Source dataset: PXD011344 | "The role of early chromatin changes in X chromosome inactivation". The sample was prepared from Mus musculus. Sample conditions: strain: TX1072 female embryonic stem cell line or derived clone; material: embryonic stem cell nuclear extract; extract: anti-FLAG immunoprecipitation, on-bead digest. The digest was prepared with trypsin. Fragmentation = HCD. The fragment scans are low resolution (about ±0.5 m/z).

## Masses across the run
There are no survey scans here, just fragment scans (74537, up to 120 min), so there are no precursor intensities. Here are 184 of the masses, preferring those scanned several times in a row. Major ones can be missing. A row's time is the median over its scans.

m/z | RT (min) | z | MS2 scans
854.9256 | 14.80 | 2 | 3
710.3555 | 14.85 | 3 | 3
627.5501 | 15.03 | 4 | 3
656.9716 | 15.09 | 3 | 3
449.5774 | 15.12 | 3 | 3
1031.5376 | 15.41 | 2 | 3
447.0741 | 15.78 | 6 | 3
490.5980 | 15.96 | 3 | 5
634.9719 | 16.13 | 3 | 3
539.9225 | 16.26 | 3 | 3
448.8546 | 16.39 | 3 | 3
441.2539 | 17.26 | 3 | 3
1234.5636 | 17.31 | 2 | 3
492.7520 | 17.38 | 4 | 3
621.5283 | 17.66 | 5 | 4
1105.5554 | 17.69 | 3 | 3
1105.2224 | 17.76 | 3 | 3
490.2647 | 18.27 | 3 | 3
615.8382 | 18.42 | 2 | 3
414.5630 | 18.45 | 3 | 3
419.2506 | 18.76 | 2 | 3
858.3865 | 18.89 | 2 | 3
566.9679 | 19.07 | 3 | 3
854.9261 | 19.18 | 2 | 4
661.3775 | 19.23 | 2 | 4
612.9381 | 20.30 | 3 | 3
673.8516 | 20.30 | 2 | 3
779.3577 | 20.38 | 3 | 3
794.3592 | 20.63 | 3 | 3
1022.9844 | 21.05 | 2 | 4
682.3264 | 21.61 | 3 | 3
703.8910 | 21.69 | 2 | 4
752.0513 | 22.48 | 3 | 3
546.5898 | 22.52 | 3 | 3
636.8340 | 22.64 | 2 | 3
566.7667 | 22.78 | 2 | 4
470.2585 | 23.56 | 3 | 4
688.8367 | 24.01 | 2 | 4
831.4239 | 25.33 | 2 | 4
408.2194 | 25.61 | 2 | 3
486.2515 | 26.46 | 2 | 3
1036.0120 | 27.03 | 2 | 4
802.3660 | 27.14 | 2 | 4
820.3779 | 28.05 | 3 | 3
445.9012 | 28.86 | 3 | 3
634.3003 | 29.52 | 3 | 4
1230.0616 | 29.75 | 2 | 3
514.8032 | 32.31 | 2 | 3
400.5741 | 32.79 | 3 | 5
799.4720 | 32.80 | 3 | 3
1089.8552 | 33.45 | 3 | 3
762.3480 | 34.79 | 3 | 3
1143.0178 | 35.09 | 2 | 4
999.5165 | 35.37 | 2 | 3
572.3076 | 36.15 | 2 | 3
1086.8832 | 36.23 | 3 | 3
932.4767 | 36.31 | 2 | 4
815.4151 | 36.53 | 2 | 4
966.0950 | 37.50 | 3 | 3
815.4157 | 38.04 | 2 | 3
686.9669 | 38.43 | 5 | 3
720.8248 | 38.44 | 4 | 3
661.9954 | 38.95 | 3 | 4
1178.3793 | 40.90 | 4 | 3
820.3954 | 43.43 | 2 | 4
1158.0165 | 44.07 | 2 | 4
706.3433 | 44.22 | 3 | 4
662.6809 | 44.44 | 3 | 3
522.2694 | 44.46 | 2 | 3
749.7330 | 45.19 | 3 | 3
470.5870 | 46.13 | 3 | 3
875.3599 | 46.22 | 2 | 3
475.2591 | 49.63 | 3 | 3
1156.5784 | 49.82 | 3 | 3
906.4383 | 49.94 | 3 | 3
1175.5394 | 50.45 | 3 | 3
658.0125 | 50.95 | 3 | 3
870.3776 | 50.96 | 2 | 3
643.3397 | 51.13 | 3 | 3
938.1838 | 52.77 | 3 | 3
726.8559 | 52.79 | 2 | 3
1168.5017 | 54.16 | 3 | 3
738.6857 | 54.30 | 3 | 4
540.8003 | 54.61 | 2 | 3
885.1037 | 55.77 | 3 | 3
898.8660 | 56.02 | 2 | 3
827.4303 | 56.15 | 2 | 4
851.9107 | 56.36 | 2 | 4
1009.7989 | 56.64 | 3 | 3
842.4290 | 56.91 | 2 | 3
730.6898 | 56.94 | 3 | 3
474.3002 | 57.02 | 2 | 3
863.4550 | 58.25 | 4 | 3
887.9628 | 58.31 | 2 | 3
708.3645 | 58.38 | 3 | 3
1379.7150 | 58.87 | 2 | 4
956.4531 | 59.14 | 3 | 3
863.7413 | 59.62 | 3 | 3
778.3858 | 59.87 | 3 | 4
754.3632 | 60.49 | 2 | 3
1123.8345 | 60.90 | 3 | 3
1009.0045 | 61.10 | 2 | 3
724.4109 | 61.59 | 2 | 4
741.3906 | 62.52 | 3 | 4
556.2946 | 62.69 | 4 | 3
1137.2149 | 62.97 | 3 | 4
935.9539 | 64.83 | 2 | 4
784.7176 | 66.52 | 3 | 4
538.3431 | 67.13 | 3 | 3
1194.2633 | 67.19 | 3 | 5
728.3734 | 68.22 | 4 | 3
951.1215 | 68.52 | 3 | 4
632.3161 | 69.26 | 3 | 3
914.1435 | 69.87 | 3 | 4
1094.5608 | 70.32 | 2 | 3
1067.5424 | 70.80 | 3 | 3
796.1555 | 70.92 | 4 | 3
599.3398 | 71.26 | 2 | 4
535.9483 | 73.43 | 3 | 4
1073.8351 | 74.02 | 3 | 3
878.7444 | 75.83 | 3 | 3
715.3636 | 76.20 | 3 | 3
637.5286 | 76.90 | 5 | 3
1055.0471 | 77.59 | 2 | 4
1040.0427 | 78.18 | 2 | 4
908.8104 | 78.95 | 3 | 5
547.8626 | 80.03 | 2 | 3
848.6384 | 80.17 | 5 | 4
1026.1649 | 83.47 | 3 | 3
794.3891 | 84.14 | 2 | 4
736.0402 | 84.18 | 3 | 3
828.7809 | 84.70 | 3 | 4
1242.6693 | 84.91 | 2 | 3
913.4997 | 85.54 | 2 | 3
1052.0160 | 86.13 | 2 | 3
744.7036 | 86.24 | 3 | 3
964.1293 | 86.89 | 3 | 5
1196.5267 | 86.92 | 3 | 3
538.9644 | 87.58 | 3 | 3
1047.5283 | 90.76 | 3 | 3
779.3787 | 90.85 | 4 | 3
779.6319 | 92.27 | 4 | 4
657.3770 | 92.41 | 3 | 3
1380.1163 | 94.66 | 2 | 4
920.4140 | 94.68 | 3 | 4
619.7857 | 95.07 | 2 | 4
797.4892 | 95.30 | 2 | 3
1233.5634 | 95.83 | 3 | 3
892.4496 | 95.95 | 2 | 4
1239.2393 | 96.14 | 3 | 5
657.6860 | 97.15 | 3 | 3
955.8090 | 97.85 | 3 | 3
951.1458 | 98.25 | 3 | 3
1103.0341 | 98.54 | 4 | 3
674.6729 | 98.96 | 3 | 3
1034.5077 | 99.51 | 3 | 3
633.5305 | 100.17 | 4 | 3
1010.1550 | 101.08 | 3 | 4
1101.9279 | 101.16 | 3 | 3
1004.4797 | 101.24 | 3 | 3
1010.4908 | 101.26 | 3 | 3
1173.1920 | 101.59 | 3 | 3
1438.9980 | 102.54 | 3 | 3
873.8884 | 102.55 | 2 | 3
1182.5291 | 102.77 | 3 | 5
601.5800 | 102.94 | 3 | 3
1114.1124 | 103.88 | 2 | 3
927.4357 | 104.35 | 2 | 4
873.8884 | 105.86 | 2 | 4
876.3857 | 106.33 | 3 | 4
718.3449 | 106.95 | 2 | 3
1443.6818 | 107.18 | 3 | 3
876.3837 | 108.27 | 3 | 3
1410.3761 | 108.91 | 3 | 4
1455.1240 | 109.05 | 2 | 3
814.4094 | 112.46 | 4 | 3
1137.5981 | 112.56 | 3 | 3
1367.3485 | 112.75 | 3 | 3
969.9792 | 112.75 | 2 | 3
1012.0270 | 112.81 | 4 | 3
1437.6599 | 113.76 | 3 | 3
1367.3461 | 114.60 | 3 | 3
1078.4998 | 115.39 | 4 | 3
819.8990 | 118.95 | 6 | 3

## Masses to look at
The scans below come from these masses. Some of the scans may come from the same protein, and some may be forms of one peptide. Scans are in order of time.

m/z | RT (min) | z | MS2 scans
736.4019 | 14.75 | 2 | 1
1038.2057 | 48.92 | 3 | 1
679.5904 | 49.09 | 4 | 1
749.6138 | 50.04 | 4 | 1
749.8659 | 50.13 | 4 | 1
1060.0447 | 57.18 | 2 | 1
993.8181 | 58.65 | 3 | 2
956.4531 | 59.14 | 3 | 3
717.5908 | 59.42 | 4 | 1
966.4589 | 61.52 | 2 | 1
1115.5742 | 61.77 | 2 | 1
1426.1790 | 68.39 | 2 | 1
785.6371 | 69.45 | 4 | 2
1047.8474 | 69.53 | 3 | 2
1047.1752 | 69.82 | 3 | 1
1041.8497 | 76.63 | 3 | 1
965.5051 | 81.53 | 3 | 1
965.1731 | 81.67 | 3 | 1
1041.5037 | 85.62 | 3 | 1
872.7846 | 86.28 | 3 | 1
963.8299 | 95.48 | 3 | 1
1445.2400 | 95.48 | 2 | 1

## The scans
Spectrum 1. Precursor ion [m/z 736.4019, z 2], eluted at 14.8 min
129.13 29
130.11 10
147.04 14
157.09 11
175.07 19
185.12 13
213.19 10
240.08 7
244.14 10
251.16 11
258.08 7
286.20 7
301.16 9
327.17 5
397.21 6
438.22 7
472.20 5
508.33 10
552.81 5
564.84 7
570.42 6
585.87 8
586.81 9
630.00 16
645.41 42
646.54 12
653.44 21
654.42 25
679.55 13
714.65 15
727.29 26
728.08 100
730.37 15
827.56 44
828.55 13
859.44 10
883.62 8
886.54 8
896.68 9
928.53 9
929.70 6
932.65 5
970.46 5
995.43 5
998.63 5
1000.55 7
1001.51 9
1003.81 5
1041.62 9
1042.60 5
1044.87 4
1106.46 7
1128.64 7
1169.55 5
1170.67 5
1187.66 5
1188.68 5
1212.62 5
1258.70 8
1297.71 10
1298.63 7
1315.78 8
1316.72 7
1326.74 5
Ions assigned: 827.56 b7, 645.41 y5, 129.13 a1, 727.29 prec-H2O++, 175.07 y1, 828.55 b7 13C, 646.54 y5 13C, 157.09 y1-H2O, 859.44 y7, 1297.71 b11, 928.53 b8, 1041.62 b9, 1315.78 y11, 286.20 y2-NH3, 1316.72 y11 13C, 929.70 b8 13C, 1187.66 y10, 1042.60 b9 13C, 472.20 a4, 1188.68 y10 13C
Top hit: RQSQLVDTLQQR (firm, 99%)

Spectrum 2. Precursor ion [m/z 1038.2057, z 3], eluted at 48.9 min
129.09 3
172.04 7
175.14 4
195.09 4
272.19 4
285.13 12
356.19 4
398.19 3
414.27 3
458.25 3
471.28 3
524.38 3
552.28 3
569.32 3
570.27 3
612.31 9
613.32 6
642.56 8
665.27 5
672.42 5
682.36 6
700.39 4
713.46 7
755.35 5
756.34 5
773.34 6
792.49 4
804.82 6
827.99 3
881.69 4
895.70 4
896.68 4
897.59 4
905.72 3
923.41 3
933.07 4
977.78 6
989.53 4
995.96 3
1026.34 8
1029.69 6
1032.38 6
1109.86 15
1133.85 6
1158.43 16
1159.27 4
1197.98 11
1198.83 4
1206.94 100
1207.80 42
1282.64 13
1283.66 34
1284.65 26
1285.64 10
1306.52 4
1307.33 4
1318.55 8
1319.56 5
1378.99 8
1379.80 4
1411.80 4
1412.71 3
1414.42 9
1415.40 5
Ions assigned: 1206.94 y22++, 1158.43 y21++, 1109.86 y20++, 285.13 b3, 1197.98 y22-H2O++ or y22-NH3++, 1414.42 y27++, 172.04 b2, 713.46 y7, 682.36 b8-H2O, 700.39 b8, 356.19 b4, 471.28 y5, 569.32 b7-H2O, 414.27 y4, 129.09 y1-H2O
Top hit: NGIAGSSLPPPPIKHNMDIGTWDNKGPVAK as its M+1 isotope (fair, 70%) / NGIAGSSLPPPPIKHN[+0.9840]MDIGTWDNKGPVAK (speculative, 20%)

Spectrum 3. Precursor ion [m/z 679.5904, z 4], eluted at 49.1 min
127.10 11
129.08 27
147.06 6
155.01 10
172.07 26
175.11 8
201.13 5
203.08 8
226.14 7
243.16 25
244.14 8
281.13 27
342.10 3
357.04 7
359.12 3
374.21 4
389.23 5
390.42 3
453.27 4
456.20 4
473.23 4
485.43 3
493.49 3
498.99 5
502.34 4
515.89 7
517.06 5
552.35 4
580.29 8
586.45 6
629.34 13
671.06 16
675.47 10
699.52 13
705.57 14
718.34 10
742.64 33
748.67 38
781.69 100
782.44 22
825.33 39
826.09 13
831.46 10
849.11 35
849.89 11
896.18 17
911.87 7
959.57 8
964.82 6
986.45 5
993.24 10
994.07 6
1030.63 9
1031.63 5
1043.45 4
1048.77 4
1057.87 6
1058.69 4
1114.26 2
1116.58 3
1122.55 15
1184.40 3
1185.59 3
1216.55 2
Ions assigned: 781.69 y21+++, 825.33 y22+++, 748.67 y20+++, 849.11 y23+++, 742.64 y13-H2O++ or y20-H2O+++, 129.08 y1-H2O, 172.07 b2, 243.16 b3, 896.18 y16++, 1122.55 y20++, 705.57 y19+++, 629.34 y11++ or b18+++, 831.46 y7, 993.24 y18++, 155.01 b2-NH3, 675.47 prec-H2O++++, 718.34 y6, 1030.63 y9, 959.57 y8, 226.14 b3-NH3, 515.89 y9++, 147.06 y1, 1031.63 y9 13C, 389.23 y3, 456.20 b5-NH3, 374.21 b4, 502.34 y4, 473.23 b5
Top hit: GNAMVEEGHFAAEDVKAKLSELNQK (firm, 99%)

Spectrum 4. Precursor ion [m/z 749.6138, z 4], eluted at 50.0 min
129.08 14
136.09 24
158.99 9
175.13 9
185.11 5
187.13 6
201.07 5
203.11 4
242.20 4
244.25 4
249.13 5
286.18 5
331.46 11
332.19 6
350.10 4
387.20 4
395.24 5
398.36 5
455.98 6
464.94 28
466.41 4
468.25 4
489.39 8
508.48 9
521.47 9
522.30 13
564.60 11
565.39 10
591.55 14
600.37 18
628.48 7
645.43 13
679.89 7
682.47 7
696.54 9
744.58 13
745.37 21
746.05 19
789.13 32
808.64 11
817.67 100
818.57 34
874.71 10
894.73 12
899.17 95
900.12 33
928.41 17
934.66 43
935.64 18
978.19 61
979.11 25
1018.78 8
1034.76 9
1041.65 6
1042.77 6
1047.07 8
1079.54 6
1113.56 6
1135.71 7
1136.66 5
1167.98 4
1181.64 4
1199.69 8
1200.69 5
Ions assigned: 817.67 y15++, 899.17 y16++, 978.19 y18++, 934.66 y17++, 789.13 y14++, 464.94 b8++, 136.09 Imm-Y, 600.37 b11++, 928.41 b8, 645.43 y11++, 808.64 y15-H2O++, 521.47 b9++, 175.13 y1, 1034.76 y19++, 489.39 y8++, 1199.69 b11, 1135.71 y21++, 1041.65 b9, 1200.69 b11 13C, 395.24 b3, 249.13 b2-NH3, 466.41 b4, 1181.64 b11-H2O
Top hit: KHEALM[+15.9949]SDLSAYGSSIQALREQAQSCR (firm, 99%)

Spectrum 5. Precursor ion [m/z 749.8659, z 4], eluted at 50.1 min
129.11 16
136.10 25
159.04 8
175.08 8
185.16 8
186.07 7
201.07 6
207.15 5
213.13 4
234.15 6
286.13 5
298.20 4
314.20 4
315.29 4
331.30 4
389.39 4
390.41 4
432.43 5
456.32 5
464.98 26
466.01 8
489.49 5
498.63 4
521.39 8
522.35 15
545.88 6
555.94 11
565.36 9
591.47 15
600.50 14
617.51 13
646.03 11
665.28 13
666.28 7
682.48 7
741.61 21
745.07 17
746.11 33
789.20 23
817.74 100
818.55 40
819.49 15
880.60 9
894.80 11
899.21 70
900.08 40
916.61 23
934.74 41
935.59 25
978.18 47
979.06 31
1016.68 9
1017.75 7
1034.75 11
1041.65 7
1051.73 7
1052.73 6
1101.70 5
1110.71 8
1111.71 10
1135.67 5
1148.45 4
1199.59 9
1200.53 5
Ions assigned: 817.74 y15++, 899.21 y16++, 978.18 y18++, 934.74 y17++, 464.98 b8++, 136.10 Imm-Y, 789.20 y14++, 600.50 b11++, 1034.75 y19++, 1199.59 b11, 175.08 y1, 521.39 b9++, 1041.65 b9, 545.88 y9++, 1200.53 b11 13C, 1135.67 y21++
Top hit: KHEALM[+15.9949]SDLSAYGSSIQALREQAQSCR as its M+1 isotope (good, 85%) / none of these (speculative, 15%)

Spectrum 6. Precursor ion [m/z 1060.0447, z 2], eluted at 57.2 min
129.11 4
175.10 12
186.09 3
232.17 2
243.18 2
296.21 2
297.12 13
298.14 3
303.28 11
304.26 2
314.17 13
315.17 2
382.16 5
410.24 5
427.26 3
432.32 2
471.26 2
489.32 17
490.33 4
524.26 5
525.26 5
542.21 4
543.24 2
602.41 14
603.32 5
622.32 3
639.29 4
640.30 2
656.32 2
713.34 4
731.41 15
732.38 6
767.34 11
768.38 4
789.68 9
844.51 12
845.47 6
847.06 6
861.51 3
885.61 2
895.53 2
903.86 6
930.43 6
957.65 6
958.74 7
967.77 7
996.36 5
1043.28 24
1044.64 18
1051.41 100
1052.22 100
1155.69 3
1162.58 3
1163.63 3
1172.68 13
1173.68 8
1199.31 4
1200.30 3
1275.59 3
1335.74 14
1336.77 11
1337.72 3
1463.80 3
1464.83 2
Ions assigned: 1051.41 prec-H2O++, 1044.64 y9, 489.32 y4, 731.41 y6, 1335.74 y11, 602.41 y5, 297.12 b3-NH3, 314.17 b3, 1172.68 y10, 844.51 y7, 175.10 y1, 767.34 b7-NH3, 1336.77 y11 13C, 303.28 y2, 789.68 y13++, 1173.68 y10 13C, 967.77 y16++, 930.43 b8-NH3, 957.65 y8, 845.47 y7 13C, 847.06 y14++, 410.24 b4-NH3, 525.26 b5-NH3, 524.26 b5-H2O, 603.32 y5 13C, 768.38 b7-NH3 13C, 490.33 y4 13C, 713.34 y6-H2O, 639.29 b6-NH3, 542.21 b5, 1162.58 b10, 186.09 b2, 427.26 b4, 1163.63 b10 13C, 1155.69 y10-NH3, 1275.59 b11, 1463.80 y12, 432.32 y3, 471.26 y4-H2O, 296.21 b3-H2O, 656.32 b6, 1464.83 y12 13C
Top hit: QGQIDNQYQSLLELGEKR (firm, 99%)

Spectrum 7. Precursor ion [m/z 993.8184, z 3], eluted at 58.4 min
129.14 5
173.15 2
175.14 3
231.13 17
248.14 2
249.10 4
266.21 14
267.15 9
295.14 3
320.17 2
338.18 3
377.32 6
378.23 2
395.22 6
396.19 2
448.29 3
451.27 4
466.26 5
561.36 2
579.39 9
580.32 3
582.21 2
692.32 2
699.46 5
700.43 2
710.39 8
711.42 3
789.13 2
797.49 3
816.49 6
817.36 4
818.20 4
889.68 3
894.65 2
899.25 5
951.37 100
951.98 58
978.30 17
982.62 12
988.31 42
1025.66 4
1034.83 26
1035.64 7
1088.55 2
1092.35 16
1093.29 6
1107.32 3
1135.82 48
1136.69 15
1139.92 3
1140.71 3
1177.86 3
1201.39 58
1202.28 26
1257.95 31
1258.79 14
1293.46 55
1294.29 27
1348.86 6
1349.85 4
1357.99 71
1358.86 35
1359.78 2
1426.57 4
Compared with scan 4, the neutral mass is about 15.99 Da lighter. Recurring here: scan 4's b3, b4, y1, y16++, y18++, y19++ and y21++.
Ions assigned: 951.37 y26+++, 1357.99 y25++, 1201.39 y22++, 1293.46 y24++, 1135.82 y21++, 1257.95 y23++, 1034.83 y19++, 978.30 y18++, 1092.35 y20++, 266.21 b2, 579.39 b5, 710.39 b6, 377.32 b3-H2O, 395.22 b3, 1348.86 y25-H2O++, 899.25 y16++, 466.26 b4, 249.10 b2-NH3, 711.42 b6 13C, 175.14 y1, 580.32 b5 13C, 797.49 b7, 448.29 b4-H2O, 561.36 b5-H2O, 396.19 b3 13C, 248.14 b2-H2O
Top hit: KHEALMSDLSAYGSSIQALREQAQSCR (firm, 99%)

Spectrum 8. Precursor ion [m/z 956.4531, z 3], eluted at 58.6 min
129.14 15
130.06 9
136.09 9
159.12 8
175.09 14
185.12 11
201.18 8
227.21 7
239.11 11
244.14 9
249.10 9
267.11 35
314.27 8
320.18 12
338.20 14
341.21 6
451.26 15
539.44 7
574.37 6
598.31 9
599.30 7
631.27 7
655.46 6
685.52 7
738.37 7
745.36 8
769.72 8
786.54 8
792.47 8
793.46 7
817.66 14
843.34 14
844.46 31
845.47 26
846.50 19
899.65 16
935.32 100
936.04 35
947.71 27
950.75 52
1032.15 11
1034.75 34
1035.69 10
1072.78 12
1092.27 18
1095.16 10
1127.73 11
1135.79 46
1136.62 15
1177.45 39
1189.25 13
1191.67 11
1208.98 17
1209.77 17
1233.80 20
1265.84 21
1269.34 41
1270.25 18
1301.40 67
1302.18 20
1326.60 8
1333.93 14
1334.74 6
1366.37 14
Compared with scan 4, this peptide measures about 128.09 Da lighter. The peaks in common include that scan's y1, y15++, y19++ and y21++. Moved by the same mass: scan 4's b3 to 267.11 (b2 here), b4 to 338.20 (b3 here).
Ions assigned: 1301.40 y24++, 950.75 prec-H2O+++, 1135.79 y21++, 267.11 b2, 1034.75 y19++, 844.46 y23+++, 1265.84 y23++, 1092.27 y20++, 1208.98 y22++, 451.26 b4, 817.66 y15++, 338.20 b3, 175.09 y1, 320.18 b3-H2O, 239.11 a2, 249.10 b2-H2O, 598.31 b5, 136.09 Imm-Y, 745.36 y13++, 792.47 b22+++, 685.52 b6, 539.44 y15-H2O+++
Top hit: HEALM[+15.9949]SDLSAYGSSIQALREQAQSCR (good, 90%)

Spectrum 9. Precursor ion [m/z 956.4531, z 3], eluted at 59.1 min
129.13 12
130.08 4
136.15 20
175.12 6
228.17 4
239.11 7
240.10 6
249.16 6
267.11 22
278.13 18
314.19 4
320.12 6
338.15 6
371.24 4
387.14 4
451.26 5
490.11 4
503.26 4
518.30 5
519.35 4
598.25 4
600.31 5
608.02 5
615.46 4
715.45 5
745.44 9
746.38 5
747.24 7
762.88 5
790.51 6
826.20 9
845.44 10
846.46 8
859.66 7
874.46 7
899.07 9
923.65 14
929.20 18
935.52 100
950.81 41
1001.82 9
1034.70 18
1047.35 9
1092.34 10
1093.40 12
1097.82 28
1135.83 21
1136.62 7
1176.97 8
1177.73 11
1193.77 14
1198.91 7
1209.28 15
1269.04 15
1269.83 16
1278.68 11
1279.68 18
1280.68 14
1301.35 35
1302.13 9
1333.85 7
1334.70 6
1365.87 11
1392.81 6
Same precursor as scan 8. Recurring here: that scan's b5, y1, y13++, y19++, y20++, y21++, y22++ and y24++.
Ions assigned: 950.81 prec-H2O+++, 1301.35 y24++, 267.11 b2, 1135.83 y21++, 136.15 Imm-Y, 1034.70 y19++, 278.13 y2, 1209.28 y22++, 1365.87 y25++, 1092.34 y20++, 745.44 y13++, 899.07 y16++, 239.11 a2, 320.12 b3-H2O, 338.15 b3, 175.12 y1, 249.16 b2-H2O, 451.26 b4, 598.25 b5
Top hit: HEALM[+15.9949]SDLSAYGSSIQALREQAQSCR (good, 90%)

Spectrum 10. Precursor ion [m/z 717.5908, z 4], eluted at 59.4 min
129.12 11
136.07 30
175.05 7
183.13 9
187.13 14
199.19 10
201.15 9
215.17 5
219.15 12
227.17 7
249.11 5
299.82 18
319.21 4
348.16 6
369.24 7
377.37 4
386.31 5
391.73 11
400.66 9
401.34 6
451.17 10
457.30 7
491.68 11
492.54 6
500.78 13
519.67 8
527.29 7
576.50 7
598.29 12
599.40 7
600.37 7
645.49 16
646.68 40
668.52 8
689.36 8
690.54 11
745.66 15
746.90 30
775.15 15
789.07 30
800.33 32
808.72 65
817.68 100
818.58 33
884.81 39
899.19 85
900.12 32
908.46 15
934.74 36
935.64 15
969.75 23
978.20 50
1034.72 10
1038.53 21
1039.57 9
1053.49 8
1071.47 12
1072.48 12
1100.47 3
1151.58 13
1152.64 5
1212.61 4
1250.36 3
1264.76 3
Same neutral mass as scan 8, in a different charge state. The peaks in common include that scan's b4, b5, y1, y13++, y15++ and y19++.
Ions assigned: 817.68 y15++, 899.19 y16++, 978.20 y18++, 646.68 b12++ or y18-H2O+++, 934.74 y17++, 800.33 b7, 136.07 Imm-Y, 789.07 y14++, 299.82 b5++, 645.49 y11++, 745.66 y13++, 500.78 b9++, 1071.47 b10, 598.29 b5, 1034.72 y19++, 451.17 b4, 400.66 b7++, 183.13 y3++, 1053.49 b10-H2O, 457.30 b8++, 175.05 y1, 348.16 y3-NH3, 249.11 b2-H2O
Top hit: HEALM[+15.9949]SDLSAYGSSIQALREQAQSCR (firm, 99%)

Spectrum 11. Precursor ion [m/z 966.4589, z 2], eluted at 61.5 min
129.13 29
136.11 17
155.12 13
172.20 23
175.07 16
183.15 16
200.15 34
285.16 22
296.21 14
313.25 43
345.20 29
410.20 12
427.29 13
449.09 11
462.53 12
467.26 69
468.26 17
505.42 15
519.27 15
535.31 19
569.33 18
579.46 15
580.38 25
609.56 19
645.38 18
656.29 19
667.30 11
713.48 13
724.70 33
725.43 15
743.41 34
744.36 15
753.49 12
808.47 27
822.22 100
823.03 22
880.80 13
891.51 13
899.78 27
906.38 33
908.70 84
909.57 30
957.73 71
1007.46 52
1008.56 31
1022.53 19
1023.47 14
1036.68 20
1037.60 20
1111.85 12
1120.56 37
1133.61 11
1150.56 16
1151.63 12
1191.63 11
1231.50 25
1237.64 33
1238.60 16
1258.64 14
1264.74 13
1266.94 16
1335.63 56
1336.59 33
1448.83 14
Ions assigned: 957.73 prec-H2O++, 467.26 b5-NH3, 1335.63 y12, 1007.46 y9, 313.25 b3, 1120.56 y10, 200.15 b2, 743.41 y7, 1237.64 y12-H3PO4, 906.38 y8, 724.70 y13++, 1336.59 y12 13C, 1008.56 y9 13C, 345.20 y3, 129.13 y1-H2O, 808.47 y8-H3PO4, 580.38 b6-NH3, 172.20 a2, 285.16 a3, 1022.53 y10-H3PO4, 656.29 y6, 645.38 y7-H3PO4, 569.33 y5, 468.26 b5-NH3 13C, 136.11 Imm-Y, 1150.56 y11-H3PO4, 183.15 b2-NH3, 1238.60 y12-H3PO4 13C, 744.36 y7 13C, 579.46 b6-H2O, 296.21 b3-NH3, 1258.64 b12-H2O, 1023.47 y10-H3PO4 13C, 1448.83 y13, 427.29 b4, 753.49 y14++, 410.20 b4-NH3, 1151.63 y11-H3PO4 13C, 667.30 b7-NH3
Top hit: QALNGLSQLTYSSGS[+79.9663]PTK (good, 95%)

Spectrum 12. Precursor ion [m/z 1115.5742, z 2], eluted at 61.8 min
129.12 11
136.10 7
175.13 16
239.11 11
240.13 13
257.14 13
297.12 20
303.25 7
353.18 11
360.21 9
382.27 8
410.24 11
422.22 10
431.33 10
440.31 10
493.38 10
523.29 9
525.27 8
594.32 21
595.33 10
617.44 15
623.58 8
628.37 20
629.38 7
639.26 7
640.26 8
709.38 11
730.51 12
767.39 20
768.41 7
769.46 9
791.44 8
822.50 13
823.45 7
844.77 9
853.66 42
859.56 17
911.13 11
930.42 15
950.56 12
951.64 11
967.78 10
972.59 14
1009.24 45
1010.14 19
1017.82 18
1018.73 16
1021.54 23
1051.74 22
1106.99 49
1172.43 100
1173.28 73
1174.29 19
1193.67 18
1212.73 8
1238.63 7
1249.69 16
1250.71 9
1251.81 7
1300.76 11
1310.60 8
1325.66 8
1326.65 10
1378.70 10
Ions assigned: 1106.99 prec-H2O++, 853.66 y14++, 297.12 b3, 767.39 b7, 859.56 y7, 930.42 b8, 617.44 y5, 972.59 y8, 730.51 y6, 911.13 y15++, 129.12 y1-H2O, 1300.76 y11, 410.24 b4, 967.78 y16++, 431.33 y3, 382.27 a4, 525.27 b5, 136.10 Imm-Y, 768.41 b7 13C, 639.26 b6, 303.25 y2
Top hit: [-17.0265]-QGQIDNQYQSLLELGEKRK (firm, 99%)

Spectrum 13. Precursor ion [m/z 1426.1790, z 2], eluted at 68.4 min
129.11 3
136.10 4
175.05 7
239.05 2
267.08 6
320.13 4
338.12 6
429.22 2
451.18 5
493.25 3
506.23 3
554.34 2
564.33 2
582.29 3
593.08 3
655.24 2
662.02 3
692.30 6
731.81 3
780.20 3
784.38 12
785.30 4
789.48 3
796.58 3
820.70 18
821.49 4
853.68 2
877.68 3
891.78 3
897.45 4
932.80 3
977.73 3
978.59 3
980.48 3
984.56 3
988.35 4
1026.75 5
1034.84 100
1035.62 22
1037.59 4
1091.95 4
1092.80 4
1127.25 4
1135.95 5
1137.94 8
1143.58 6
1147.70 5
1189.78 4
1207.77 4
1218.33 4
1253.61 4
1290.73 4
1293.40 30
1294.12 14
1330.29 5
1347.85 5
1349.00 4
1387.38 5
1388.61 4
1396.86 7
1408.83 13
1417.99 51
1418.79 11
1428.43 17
Compared with scan 10, the neutral mass is about 15.99 Da lighter. Shared peaks include scan 10's b4, y1 and y19++. Moved by the same mass: scan 10's b5 to 582.29, b7 to 784.38.
Ions assigned: 1034.84 y19++, 1417.99 prec-NH3++, 1293.40 y24++, 784.38 b7, 175.05 y1, 267.08 b2, 1143.58 y10-H2O, 692.30 y6, 338.12 b3, 451.18 b4, 1037.59 b10-H2O, 785.30 b7 13C, 136.10 Imm-Y, 320.13 b3-H2O, 897.45 b8, 984.56 b9, 582.29 b5, 493.25 y4, 239.05 a2, 554.34 a5
Top hit: HEALMSDLSAYGSSIQALREQAQSCR (firm, 99%)

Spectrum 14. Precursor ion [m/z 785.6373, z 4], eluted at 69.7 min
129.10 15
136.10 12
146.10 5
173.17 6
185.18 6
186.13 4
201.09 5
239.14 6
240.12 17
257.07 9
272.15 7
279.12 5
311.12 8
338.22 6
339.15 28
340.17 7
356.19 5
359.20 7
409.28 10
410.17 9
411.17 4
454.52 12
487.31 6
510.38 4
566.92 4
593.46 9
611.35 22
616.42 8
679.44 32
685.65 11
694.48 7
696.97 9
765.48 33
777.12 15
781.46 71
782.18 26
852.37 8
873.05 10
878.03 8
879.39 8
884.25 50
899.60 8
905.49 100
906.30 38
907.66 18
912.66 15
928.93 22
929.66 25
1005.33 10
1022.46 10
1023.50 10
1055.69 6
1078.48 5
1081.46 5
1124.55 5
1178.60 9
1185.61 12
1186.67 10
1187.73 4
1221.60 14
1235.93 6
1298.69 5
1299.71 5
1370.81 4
Ions assigned: 905.49 y23+++, 781.46 prec-H2O++++, 884.25 b8-NH3, 339.15 b3-NH3, 928.93 y24+++, 907.66 y7, 240.12 b2-NH3, 912.66 y15++ or b17-H2O++, 129.10 b2++, 454.52 y7++, 136.10 Imm-Y, 1185.61 y9, 685.65 y11++, 873.05 y22+++, 1186.67 y9 13C, 1022.46 y8, 409.28 b4-H2O, 1005.33 y17++, 593.46 y9++, 257.07 b2, 616.42 y5, 272.15 y2, 359.20 y3, 487.31 y4, 1055.69 y18++, 239.14 b2-H2O, 338.22 b3-H2O, 356.19 b3
Top hit: QQVAPM[+15.9949]DDETGKELVLALYDYQEKSPR (firm, 99%)

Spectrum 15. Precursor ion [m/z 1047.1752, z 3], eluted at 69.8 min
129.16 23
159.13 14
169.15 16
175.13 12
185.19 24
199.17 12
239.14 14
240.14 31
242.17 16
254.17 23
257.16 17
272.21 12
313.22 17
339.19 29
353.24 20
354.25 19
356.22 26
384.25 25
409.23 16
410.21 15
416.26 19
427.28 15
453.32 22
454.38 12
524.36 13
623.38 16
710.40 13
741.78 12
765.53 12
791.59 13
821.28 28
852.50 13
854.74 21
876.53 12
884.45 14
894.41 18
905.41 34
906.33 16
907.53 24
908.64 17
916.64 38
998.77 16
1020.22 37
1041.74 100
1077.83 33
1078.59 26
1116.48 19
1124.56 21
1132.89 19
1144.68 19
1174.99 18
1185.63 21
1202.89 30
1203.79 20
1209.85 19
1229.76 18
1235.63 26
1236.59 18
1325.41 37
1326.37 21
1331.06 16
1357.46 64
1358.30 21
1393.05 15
The same neutral mass as scan 14, at another charge and at about the same time. Recurring here: scan 14's b2, b3, y2, y7, y9 and y23+++.
Ions assigned: 1357.46 y23++, 905.41 y23+++, 240.14 b2-NH3, 339.19 b3-NH3, 356.22 b3, 907.53 y7, 254.17 y2-H2O, 1185.63 y9, 908.64 y7 13C, 257.16 b2, 409.23 b4-H2O, 1393.05 y24++, 427.28 b4, 239.14 b2-H2O, 884.45 b8-NH3, 524.36 b5, 791.59 y13++, 175.13 y1, 272.21 y2
Top hit: QQVAPM[+15.9949]DDETGKELVLALYDYQEKSPR (good, 90%)

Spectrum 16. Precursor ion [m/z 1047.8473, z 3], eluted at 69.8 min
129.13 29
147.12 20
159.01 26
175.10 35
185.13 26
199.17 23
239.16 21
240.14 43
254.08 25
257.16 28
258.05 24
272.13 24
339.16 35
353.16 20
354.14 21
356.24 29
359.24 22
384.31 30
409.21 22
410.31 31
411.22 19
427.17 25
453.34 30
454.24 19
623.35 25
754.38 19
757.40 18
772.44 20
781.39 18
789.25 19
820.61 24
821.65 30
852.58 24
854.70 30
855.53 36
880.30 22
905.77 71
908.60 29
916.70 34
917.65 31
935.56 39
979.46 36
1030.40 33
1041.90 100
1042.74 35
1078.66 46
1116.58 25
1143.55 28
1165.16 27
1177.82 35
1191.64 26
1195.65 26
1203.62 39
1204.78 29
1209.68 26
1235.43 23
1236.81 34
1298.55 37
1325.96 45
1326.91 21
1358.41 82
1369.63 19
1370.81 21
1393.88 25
Ions assigned: 240.14 b2-NH3, 1298.55 y10, 1177.82 y20++, 175.10 y1, 339.16 b3-NH3, 1030.40 b9, 356.24 b3, 257.16 b2, 427.17 b4, 254.08 y2-H2O, 820.61 b15-H2O++, 272.13 y2, 1235.43 y21++, 359.24 y3, 409.21 b4-H2O, 239.16 b2-H2O, 1369.63 y11
Top hit: QQVAPM[+15.9949]DDETGKELVLALYDYQEKSPR as its M+2 isotope (good, 95%)

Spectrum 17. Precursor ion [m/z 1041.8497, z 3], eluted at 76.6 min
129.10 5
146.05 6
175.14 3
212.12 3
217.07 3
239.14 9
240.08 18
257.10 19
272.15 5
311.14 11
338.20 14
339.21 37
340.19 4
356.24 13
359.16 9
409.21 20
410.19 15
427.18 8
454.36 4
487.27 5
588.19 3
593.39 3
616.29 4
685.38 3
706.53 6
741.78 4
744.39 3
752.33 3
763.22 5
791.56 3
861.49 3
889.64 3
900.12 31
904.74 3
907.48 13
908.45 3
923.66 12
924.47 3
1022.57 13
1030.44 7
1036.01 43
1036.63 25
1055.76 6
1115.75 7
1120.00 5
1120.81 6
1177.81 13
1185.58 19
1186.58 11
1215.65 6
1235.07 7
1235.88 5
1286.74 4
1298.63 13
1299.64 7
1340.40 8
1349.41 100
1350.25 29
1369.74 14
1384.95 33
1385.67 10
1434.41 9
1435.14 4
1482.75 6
Compared with scan 15, the neutral mass is about 15.98 Da lighter. Recurring here: that scan's b2, b3, b4, y1, y2, y7, y9 and y13++. Moved by the same mass, divided by the ion's charge: that scan's y23++ to 1349.41, y23+++ to 900.12, y24++ to 1384.95.
Ions assigned: 1349.41 y23++, 1036.01 prec-H2O+++, 339.21 b3-NH3, 1384.95 y24++, 900.12 y23+++, 409.21 b4-H2O, 257.10 b2, 1185.58 y9, 240.08 b2-NH3, 338.20 b3-H2O, 1369.74 y11, 907.48 y7, 1022.57 y8, 1177.81 y20++, 1298.63 y10, 356.24 b3, 923.66 y24+++, 1186.58 y9 13C, 1434.41 y25++, 239.14 b2-H2O, 359.16 y3, 427.18 b4, 1235.07 y21++, 1299.64 y10 13C, 706.53 b13-H2O++, 1482.75 y12, 1055.76 y18++, 1120.00 y19++, 487.27 y4, 272.15 y2, 454.36 y7++, 616.29 y5, 593.39 y9++, 908.45 y7 13C, 685.38 y11++, 791.56 y13++, 175.14 y1, 744.39 y6, 752.33 b7-H2O
Top hit: QQVAPMDDETGKELVLALYDYQEKSPR (firm, 99%)

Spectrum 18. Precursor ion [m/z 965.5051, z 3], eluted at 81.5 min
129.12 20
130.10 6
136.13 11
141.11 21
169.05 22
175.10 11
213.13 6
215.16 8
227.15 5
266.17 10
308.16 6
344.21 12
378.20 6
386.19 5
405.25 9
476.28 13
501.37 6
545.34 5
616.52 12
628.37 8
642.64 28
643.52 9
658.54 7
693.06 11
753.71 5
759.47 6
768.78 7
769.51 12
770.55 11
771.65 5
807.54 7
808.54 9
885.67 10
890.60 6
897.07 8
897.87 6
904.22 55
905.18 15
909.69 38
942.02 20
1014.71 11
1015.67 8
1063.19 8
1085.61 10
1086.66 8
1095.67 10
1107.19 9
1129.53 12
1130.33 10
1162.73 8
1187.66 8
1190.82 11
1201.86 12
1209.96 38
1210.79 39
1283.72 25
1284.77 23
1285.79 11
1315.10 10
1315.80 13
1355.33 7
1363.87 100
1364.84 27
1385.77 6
Ions assigned: 1363.87 y24++, 909.69 y24+++, 1209.96 y21++, 169.05 b2, 141.11 a2, 942.02 y25+++, 476.28 b5, 769.51 b8, 175.10 y1, 136.13 Imm-Y, 1315.10 y23++, 266.17 b3, 808.54 y14++, 1187.66 y10, 658.54 y5, 1385.77 y12, 386.19 y6++, 545.34 a6
Top hit: APPPLPPVYSMETETPTAEDIQ[+0.9840]LLKR (tentative, 40%) / none of these (tentative, 60%)

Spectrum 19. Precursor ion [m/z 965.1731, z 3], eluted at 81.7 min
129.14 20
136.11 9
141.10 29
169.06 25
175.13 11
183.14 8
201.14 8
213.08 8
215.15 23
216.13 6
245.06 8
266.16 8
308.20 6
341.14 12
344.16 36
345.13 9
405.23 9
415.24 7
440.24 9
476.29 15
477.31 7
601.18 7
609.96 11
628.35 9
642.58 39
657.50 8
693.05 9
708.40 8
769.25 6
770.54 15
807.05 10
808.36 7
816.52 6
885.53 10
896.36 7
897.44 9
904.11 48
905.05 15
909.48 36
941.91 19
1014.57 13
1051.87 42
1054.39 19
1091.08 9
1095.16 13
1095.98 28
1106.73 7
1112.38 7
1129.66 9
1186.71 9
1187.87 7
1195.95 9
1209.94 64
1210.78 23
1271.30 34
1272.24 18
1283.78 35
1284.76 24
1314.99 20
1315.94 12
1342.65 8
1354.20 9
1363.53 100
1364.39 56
Ions assigned: 1363.53 y24++, 1209.94 y21++, 642.58 y11++, 909.48 y24+++, 1283.78 y11, 141.10 a2, 169.06 b2, 1284.76 y11 13C, 1314.99 y23++, 476.29 b5, 770.54 y6, 1014.57 y8, 175.13 y1, 885.53 y7, 807.05 y21+++, 693.05 y12++, 1186.71 y10, 1354.20 y24-H2O++, 136.11 Imm-Y, 657.50 y5, 266.16 b3, 1187.87 y10 13C, 1112.38 y19++, 808.36 y14++, 769.25 b8
Top hit: APPPLPPVYSMETETPTAEDIQLLKR (firm, 99%)

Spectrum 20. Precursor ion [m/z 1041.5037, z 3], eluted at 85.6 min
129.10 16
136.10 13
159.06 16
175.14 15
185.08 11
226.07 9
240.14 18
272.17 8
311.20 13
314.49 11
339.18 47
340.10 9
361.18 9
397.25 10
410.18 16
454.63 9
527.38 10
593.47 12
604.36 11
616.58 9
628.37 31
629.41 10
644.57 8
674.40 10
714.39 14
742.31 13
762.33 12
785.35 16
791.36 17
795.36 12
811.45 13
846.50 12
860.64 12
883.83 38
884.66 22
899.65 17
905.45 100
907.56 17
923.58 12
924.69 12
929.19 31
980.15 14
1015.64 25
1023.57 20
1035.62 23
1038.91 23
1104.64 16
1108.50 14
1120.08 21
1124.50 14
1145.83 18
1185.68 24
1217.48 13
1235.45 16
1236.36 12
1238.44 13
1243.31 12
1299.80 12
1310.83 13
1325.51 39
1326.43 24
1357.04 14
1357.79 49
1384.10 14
Relative to scan 15, this peptide measures about 17.01 Da lighter. Shared peaks include that scan's y1, y2, y7, y9, y13++ and y23+++. Shifted by that mass: scan 15's b2 to 240.14, b3 to 339.18, b4 to 410.18.
Ions assigned: 905.45 y23+++, 339.18 b3, 929.19 y24+++, 1185.68 y9, 1035.62 prec-H2O+++, 1120.08 y19++, 240.14 b2, 791.36 y13++, 907.56 y7, 1235.45 y21++, 410.18 b4, 175.14 y1, 1108.50 b20++, 311.20 a3, 136.10 Imm-Y, 593.47 y9++, 1299.80 b12 or y22-H2O++, 616.58 y5, 272.17 y2
Top hit: [-17.0265]-QQVAPM[+15.9949]DDETGKELVLALYDYQEKSPR (firm, 99%)

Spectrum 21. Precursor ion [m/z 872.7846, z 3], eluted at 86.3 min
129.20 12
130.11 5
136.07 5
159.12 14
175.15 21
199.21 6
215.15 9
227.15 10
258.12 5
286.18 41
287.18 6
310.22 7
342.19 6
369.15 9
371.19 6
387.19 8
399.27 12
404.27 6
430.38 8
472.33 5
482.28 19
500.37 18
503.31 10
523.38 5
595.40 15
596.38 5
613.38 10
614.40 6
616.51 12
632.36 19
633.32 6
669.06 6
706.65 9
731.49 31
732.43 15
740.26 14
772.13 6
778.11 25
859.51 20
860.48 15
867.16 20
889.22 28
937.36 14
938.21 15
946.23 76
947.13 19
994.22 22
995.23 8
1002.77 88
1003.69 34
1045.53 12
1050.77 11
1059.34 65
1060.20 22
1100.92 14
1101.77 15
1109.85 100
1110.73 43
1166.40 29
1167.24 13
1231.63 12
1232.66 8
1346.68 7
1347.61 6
Ions assigned: 1109.85 y18++, 1002.77 y16++, 946.23 y15++, 1059.34 y17++, 286.18 b3, 731.49 y6, 1166.40 y19++, 889.22 y14++, 778.11 y19+++ or b14-NH3++, 175.15 y1, 859.51 y7, 867.16 prec-H2O+++, 632.36 y5, 482.28 b5-H2O, 500.37 b5, 595.40 b6-H2O, 732.43 y6 13C, 860.48 y7 13C, 159.12 Imm-W, 740.26 y18+++, 1231.63 y9, 1045.53 y8, 399.27 b4, 616.51 y9++, 503.31 y4, 613.38 b6, 706.65 y17+++, 1232.66 y9 13C, 430.38 y7++, 387.19 y3-NH3, 1346.68 y10, 633.32 y5 13C, 371.19 a4, 404.27 y3, 669.06 y16+++, 1347.61 y10 13C, 258.12 a3, 596.38 b6-H2O 13C, 472.33 a5, 523.38 y8++
Top hit: GDILTLLNSTNKDWWKVEVNDR (firm, 99%)

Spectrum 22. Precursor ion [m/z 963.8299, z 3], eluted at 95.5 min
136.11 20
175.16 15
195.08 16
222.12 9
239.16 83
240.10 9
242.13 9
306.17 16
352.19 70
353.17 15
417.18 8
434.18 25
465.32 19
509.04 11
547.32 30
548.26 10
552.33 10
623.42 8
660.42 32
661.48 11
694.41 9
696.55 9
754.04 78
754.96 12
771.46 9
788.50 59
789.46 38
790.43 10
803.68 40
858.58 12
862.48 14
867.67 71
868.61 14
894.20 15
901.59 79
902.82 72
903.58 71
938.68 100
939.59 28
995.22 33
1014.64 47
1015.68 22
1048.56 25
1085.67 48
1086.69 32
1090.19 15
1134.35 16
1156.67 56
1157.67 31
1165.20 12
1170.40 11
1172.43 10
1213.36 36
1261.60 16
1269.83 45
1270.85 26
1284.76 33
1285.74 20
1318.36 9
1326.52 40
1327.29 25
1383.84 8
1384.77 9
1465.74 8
Ions assigned: 938.68 b18++, 239.16 b2, 901.59 y7, 754.04 b14++, 867.67 b16++, 352.19 b3, 788.50 y6, 1156.67 y10, 1085.67 y9, 1014.64 y8, 1269.83 y23++, 803.68 b15++, 1326.52 y24++, 789.46 y6 13C, 1213.36 y22++, 1284.76 y11, 995.22 b19++, 1086.69 y9 13C, 660.42 y5, 1157.67 y10 13C, 547.32 y4, 434.18 y3, 1015.68 y8 13C, 1285.74 y11 13C, 465.32 b4, 306.17 y2, 1134.35 y20++, 353.17 b3 13C, 175.16 y1, 862.48 b9-NH3 or b24+++, 858.58 b16-H2O++, 661.48 y5 13C, 509.04 b10++, 1172.43 b22++, 548.26 y4 13C, 552.33 b5, 771.46 y6-NH3, 222.12 b2-NH3, 694.41 b7, 696.55 b13++, 1384.77 y12 13C, 1383.84 y12, 417.18 y3-NH3, 623.42 b6
Top hit: THLLSAAQGHMDEDVQAALLQIIQMR (firm, 99%)

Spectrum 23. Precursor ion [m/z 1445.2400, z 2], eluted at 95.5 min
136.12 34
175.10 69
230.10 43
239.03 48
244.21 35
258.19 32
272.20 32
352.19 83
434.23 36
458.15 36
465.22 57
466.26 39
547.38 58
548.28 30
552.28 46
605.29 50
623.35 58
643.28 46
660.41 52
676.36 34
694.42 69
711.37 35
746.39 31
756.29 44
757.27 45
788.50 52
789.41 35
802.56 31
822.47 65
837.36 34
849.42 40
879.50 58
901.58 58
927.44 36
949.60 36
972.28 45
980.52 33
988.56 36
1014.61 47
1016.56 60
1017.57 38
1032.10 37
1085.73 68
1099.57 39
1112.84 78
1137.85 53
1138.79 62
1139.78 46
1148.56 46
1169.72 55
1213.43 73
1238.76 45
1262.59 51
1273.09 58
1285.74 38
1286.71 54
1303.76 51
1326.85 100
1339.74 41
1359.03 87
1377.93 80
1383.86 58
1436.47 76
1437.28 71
Same neutral mass as scan 22, in a different charge state and at about the same time. Recurring here: that scan's y4, y5, y6, y7, y8, y9, y12 and y22++.
Ions assigned: 352.19 b3, 1436.47 prec-H2O++, 1213.43 y22++, 175.10 y1, 694.42 b7, 1085.73 y9, 822.47 b8, 1016.56 b10, 547.38 y4, 623.35 b6, 1383.86 y12, 879.50 b9, 901.58 y7, 465.22 b4, 1169.72 y21++, 788.50 y6, 660.41 y5, 1262.59 b12, 239.03 b2, 1014.61 y8, 552.28 b5, 1017.57 b10 13C, 434.23 y3
Top hit: THLLSAAQGHMDEDVQAALLQIIQMR (firm, 98%)

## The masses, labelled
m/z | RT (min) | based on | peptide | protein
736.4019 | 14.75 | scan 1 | RQSQLVDTLQQR | Uaca
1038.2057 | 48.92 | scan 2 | NGIAGSSLPPPPIKHNMDIGTWDNKGPVAK as its M+1 isotope (uncertain) | Ythdf2
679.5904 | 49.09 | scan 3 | GNAMVEEGHFAAEDVKAKLSELNQK | Sptan1
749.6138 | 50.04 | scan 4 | KHEALM[+15.9949]SDLSAYGSSIQALREQAQSCR | Sptan1
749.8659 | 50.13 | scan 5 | KHEALM[+15.9949]SDLSAYGSSIQALREQAQSCR as its M+1 isotope | Sptan1
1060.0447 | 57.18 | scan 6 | QGQIDNQYQSLLELGEKR | a variant or close relative of Sptan1
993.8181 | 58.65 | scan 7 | KHEALMSDLSAYGSSIQALREQAQSCR | Sptan1
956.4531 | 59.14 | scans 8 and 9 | HEALM[+15.9949]SDLSAYGSSIQALREQAQSCR | Sptan1
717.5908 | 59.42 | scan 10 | HEALM[+15.9949]SDLSAYGSSIQALREQAQSCR | Sptan1
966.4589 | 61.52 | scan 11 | QALNGLSQLTYSSGS[+79.9663]PTK | Uaca
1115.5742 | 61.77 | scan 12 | [-17.0265]-QGQIDNQYQSLLELGEKRK | a variant or close relative of Sptan1
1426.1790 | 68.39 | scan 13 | HEALMSDLSAYGSSIQALREQAQSCR | Sptan1
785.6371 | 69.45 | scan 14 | QQVAPM[+15.9949]DDETGKELVLALYDYQEKSPR | Sptan1
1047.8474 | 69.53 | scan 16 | QQVAPM[+15.9949]DDETGKELVLALYDYQEKSPR as its M+2 isotope | Sptan1
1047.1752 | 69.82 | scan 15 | QQVAPM[+15.9949]DDETGKELVLALYDYQEKSPR | Sptan1
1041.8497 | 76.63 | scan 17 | QQVAPMDDETGKELVLALYDYQEKSPR | Sptan1
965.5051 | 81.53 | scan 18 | APPPLPPVYSMETETPTAEDIQ[+0.9840]LLKR (only a guess) | Ppp2r5d, if the peptide is right
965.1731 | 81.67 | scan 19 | APPPLPPVYSMETETPTAEDIQLLKR | Ppp2r5d
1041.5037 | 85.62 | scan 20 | [-17.0265]-QQVAPM[+15.9949]DDETGKELVLALYDYQEKSPR | Sptan1
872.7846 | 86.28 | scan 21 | GDILTLLNSTNKDWWKVEVNDR | Sptan1
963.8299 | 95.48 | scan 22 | THLLSAAQGHMDEDVQAALLQIIQMR | Uaca
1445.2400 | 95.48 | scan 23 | THLLSAAQGHMDEDVQAALLQIIQMR | Uaca

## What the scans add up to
- Scans 1, 11, 22 and 23: 3 peptides of Uveal autoantigen with coiled-coil domains and ankyrin repeats (Uaca, Q8CGB3). These scans cover residues 1328-1357 and 1381-1406 of its 1411 residues.
- Scans 3, 4, 5, 6, 7, 8, 9, 10, 12, 13, 14, 15, 16, 17, 20 and 21: 7 peptides of Spectrin alpha chain, non-erythrocytic 1 (Sptan1, P16546) or of its close relatives.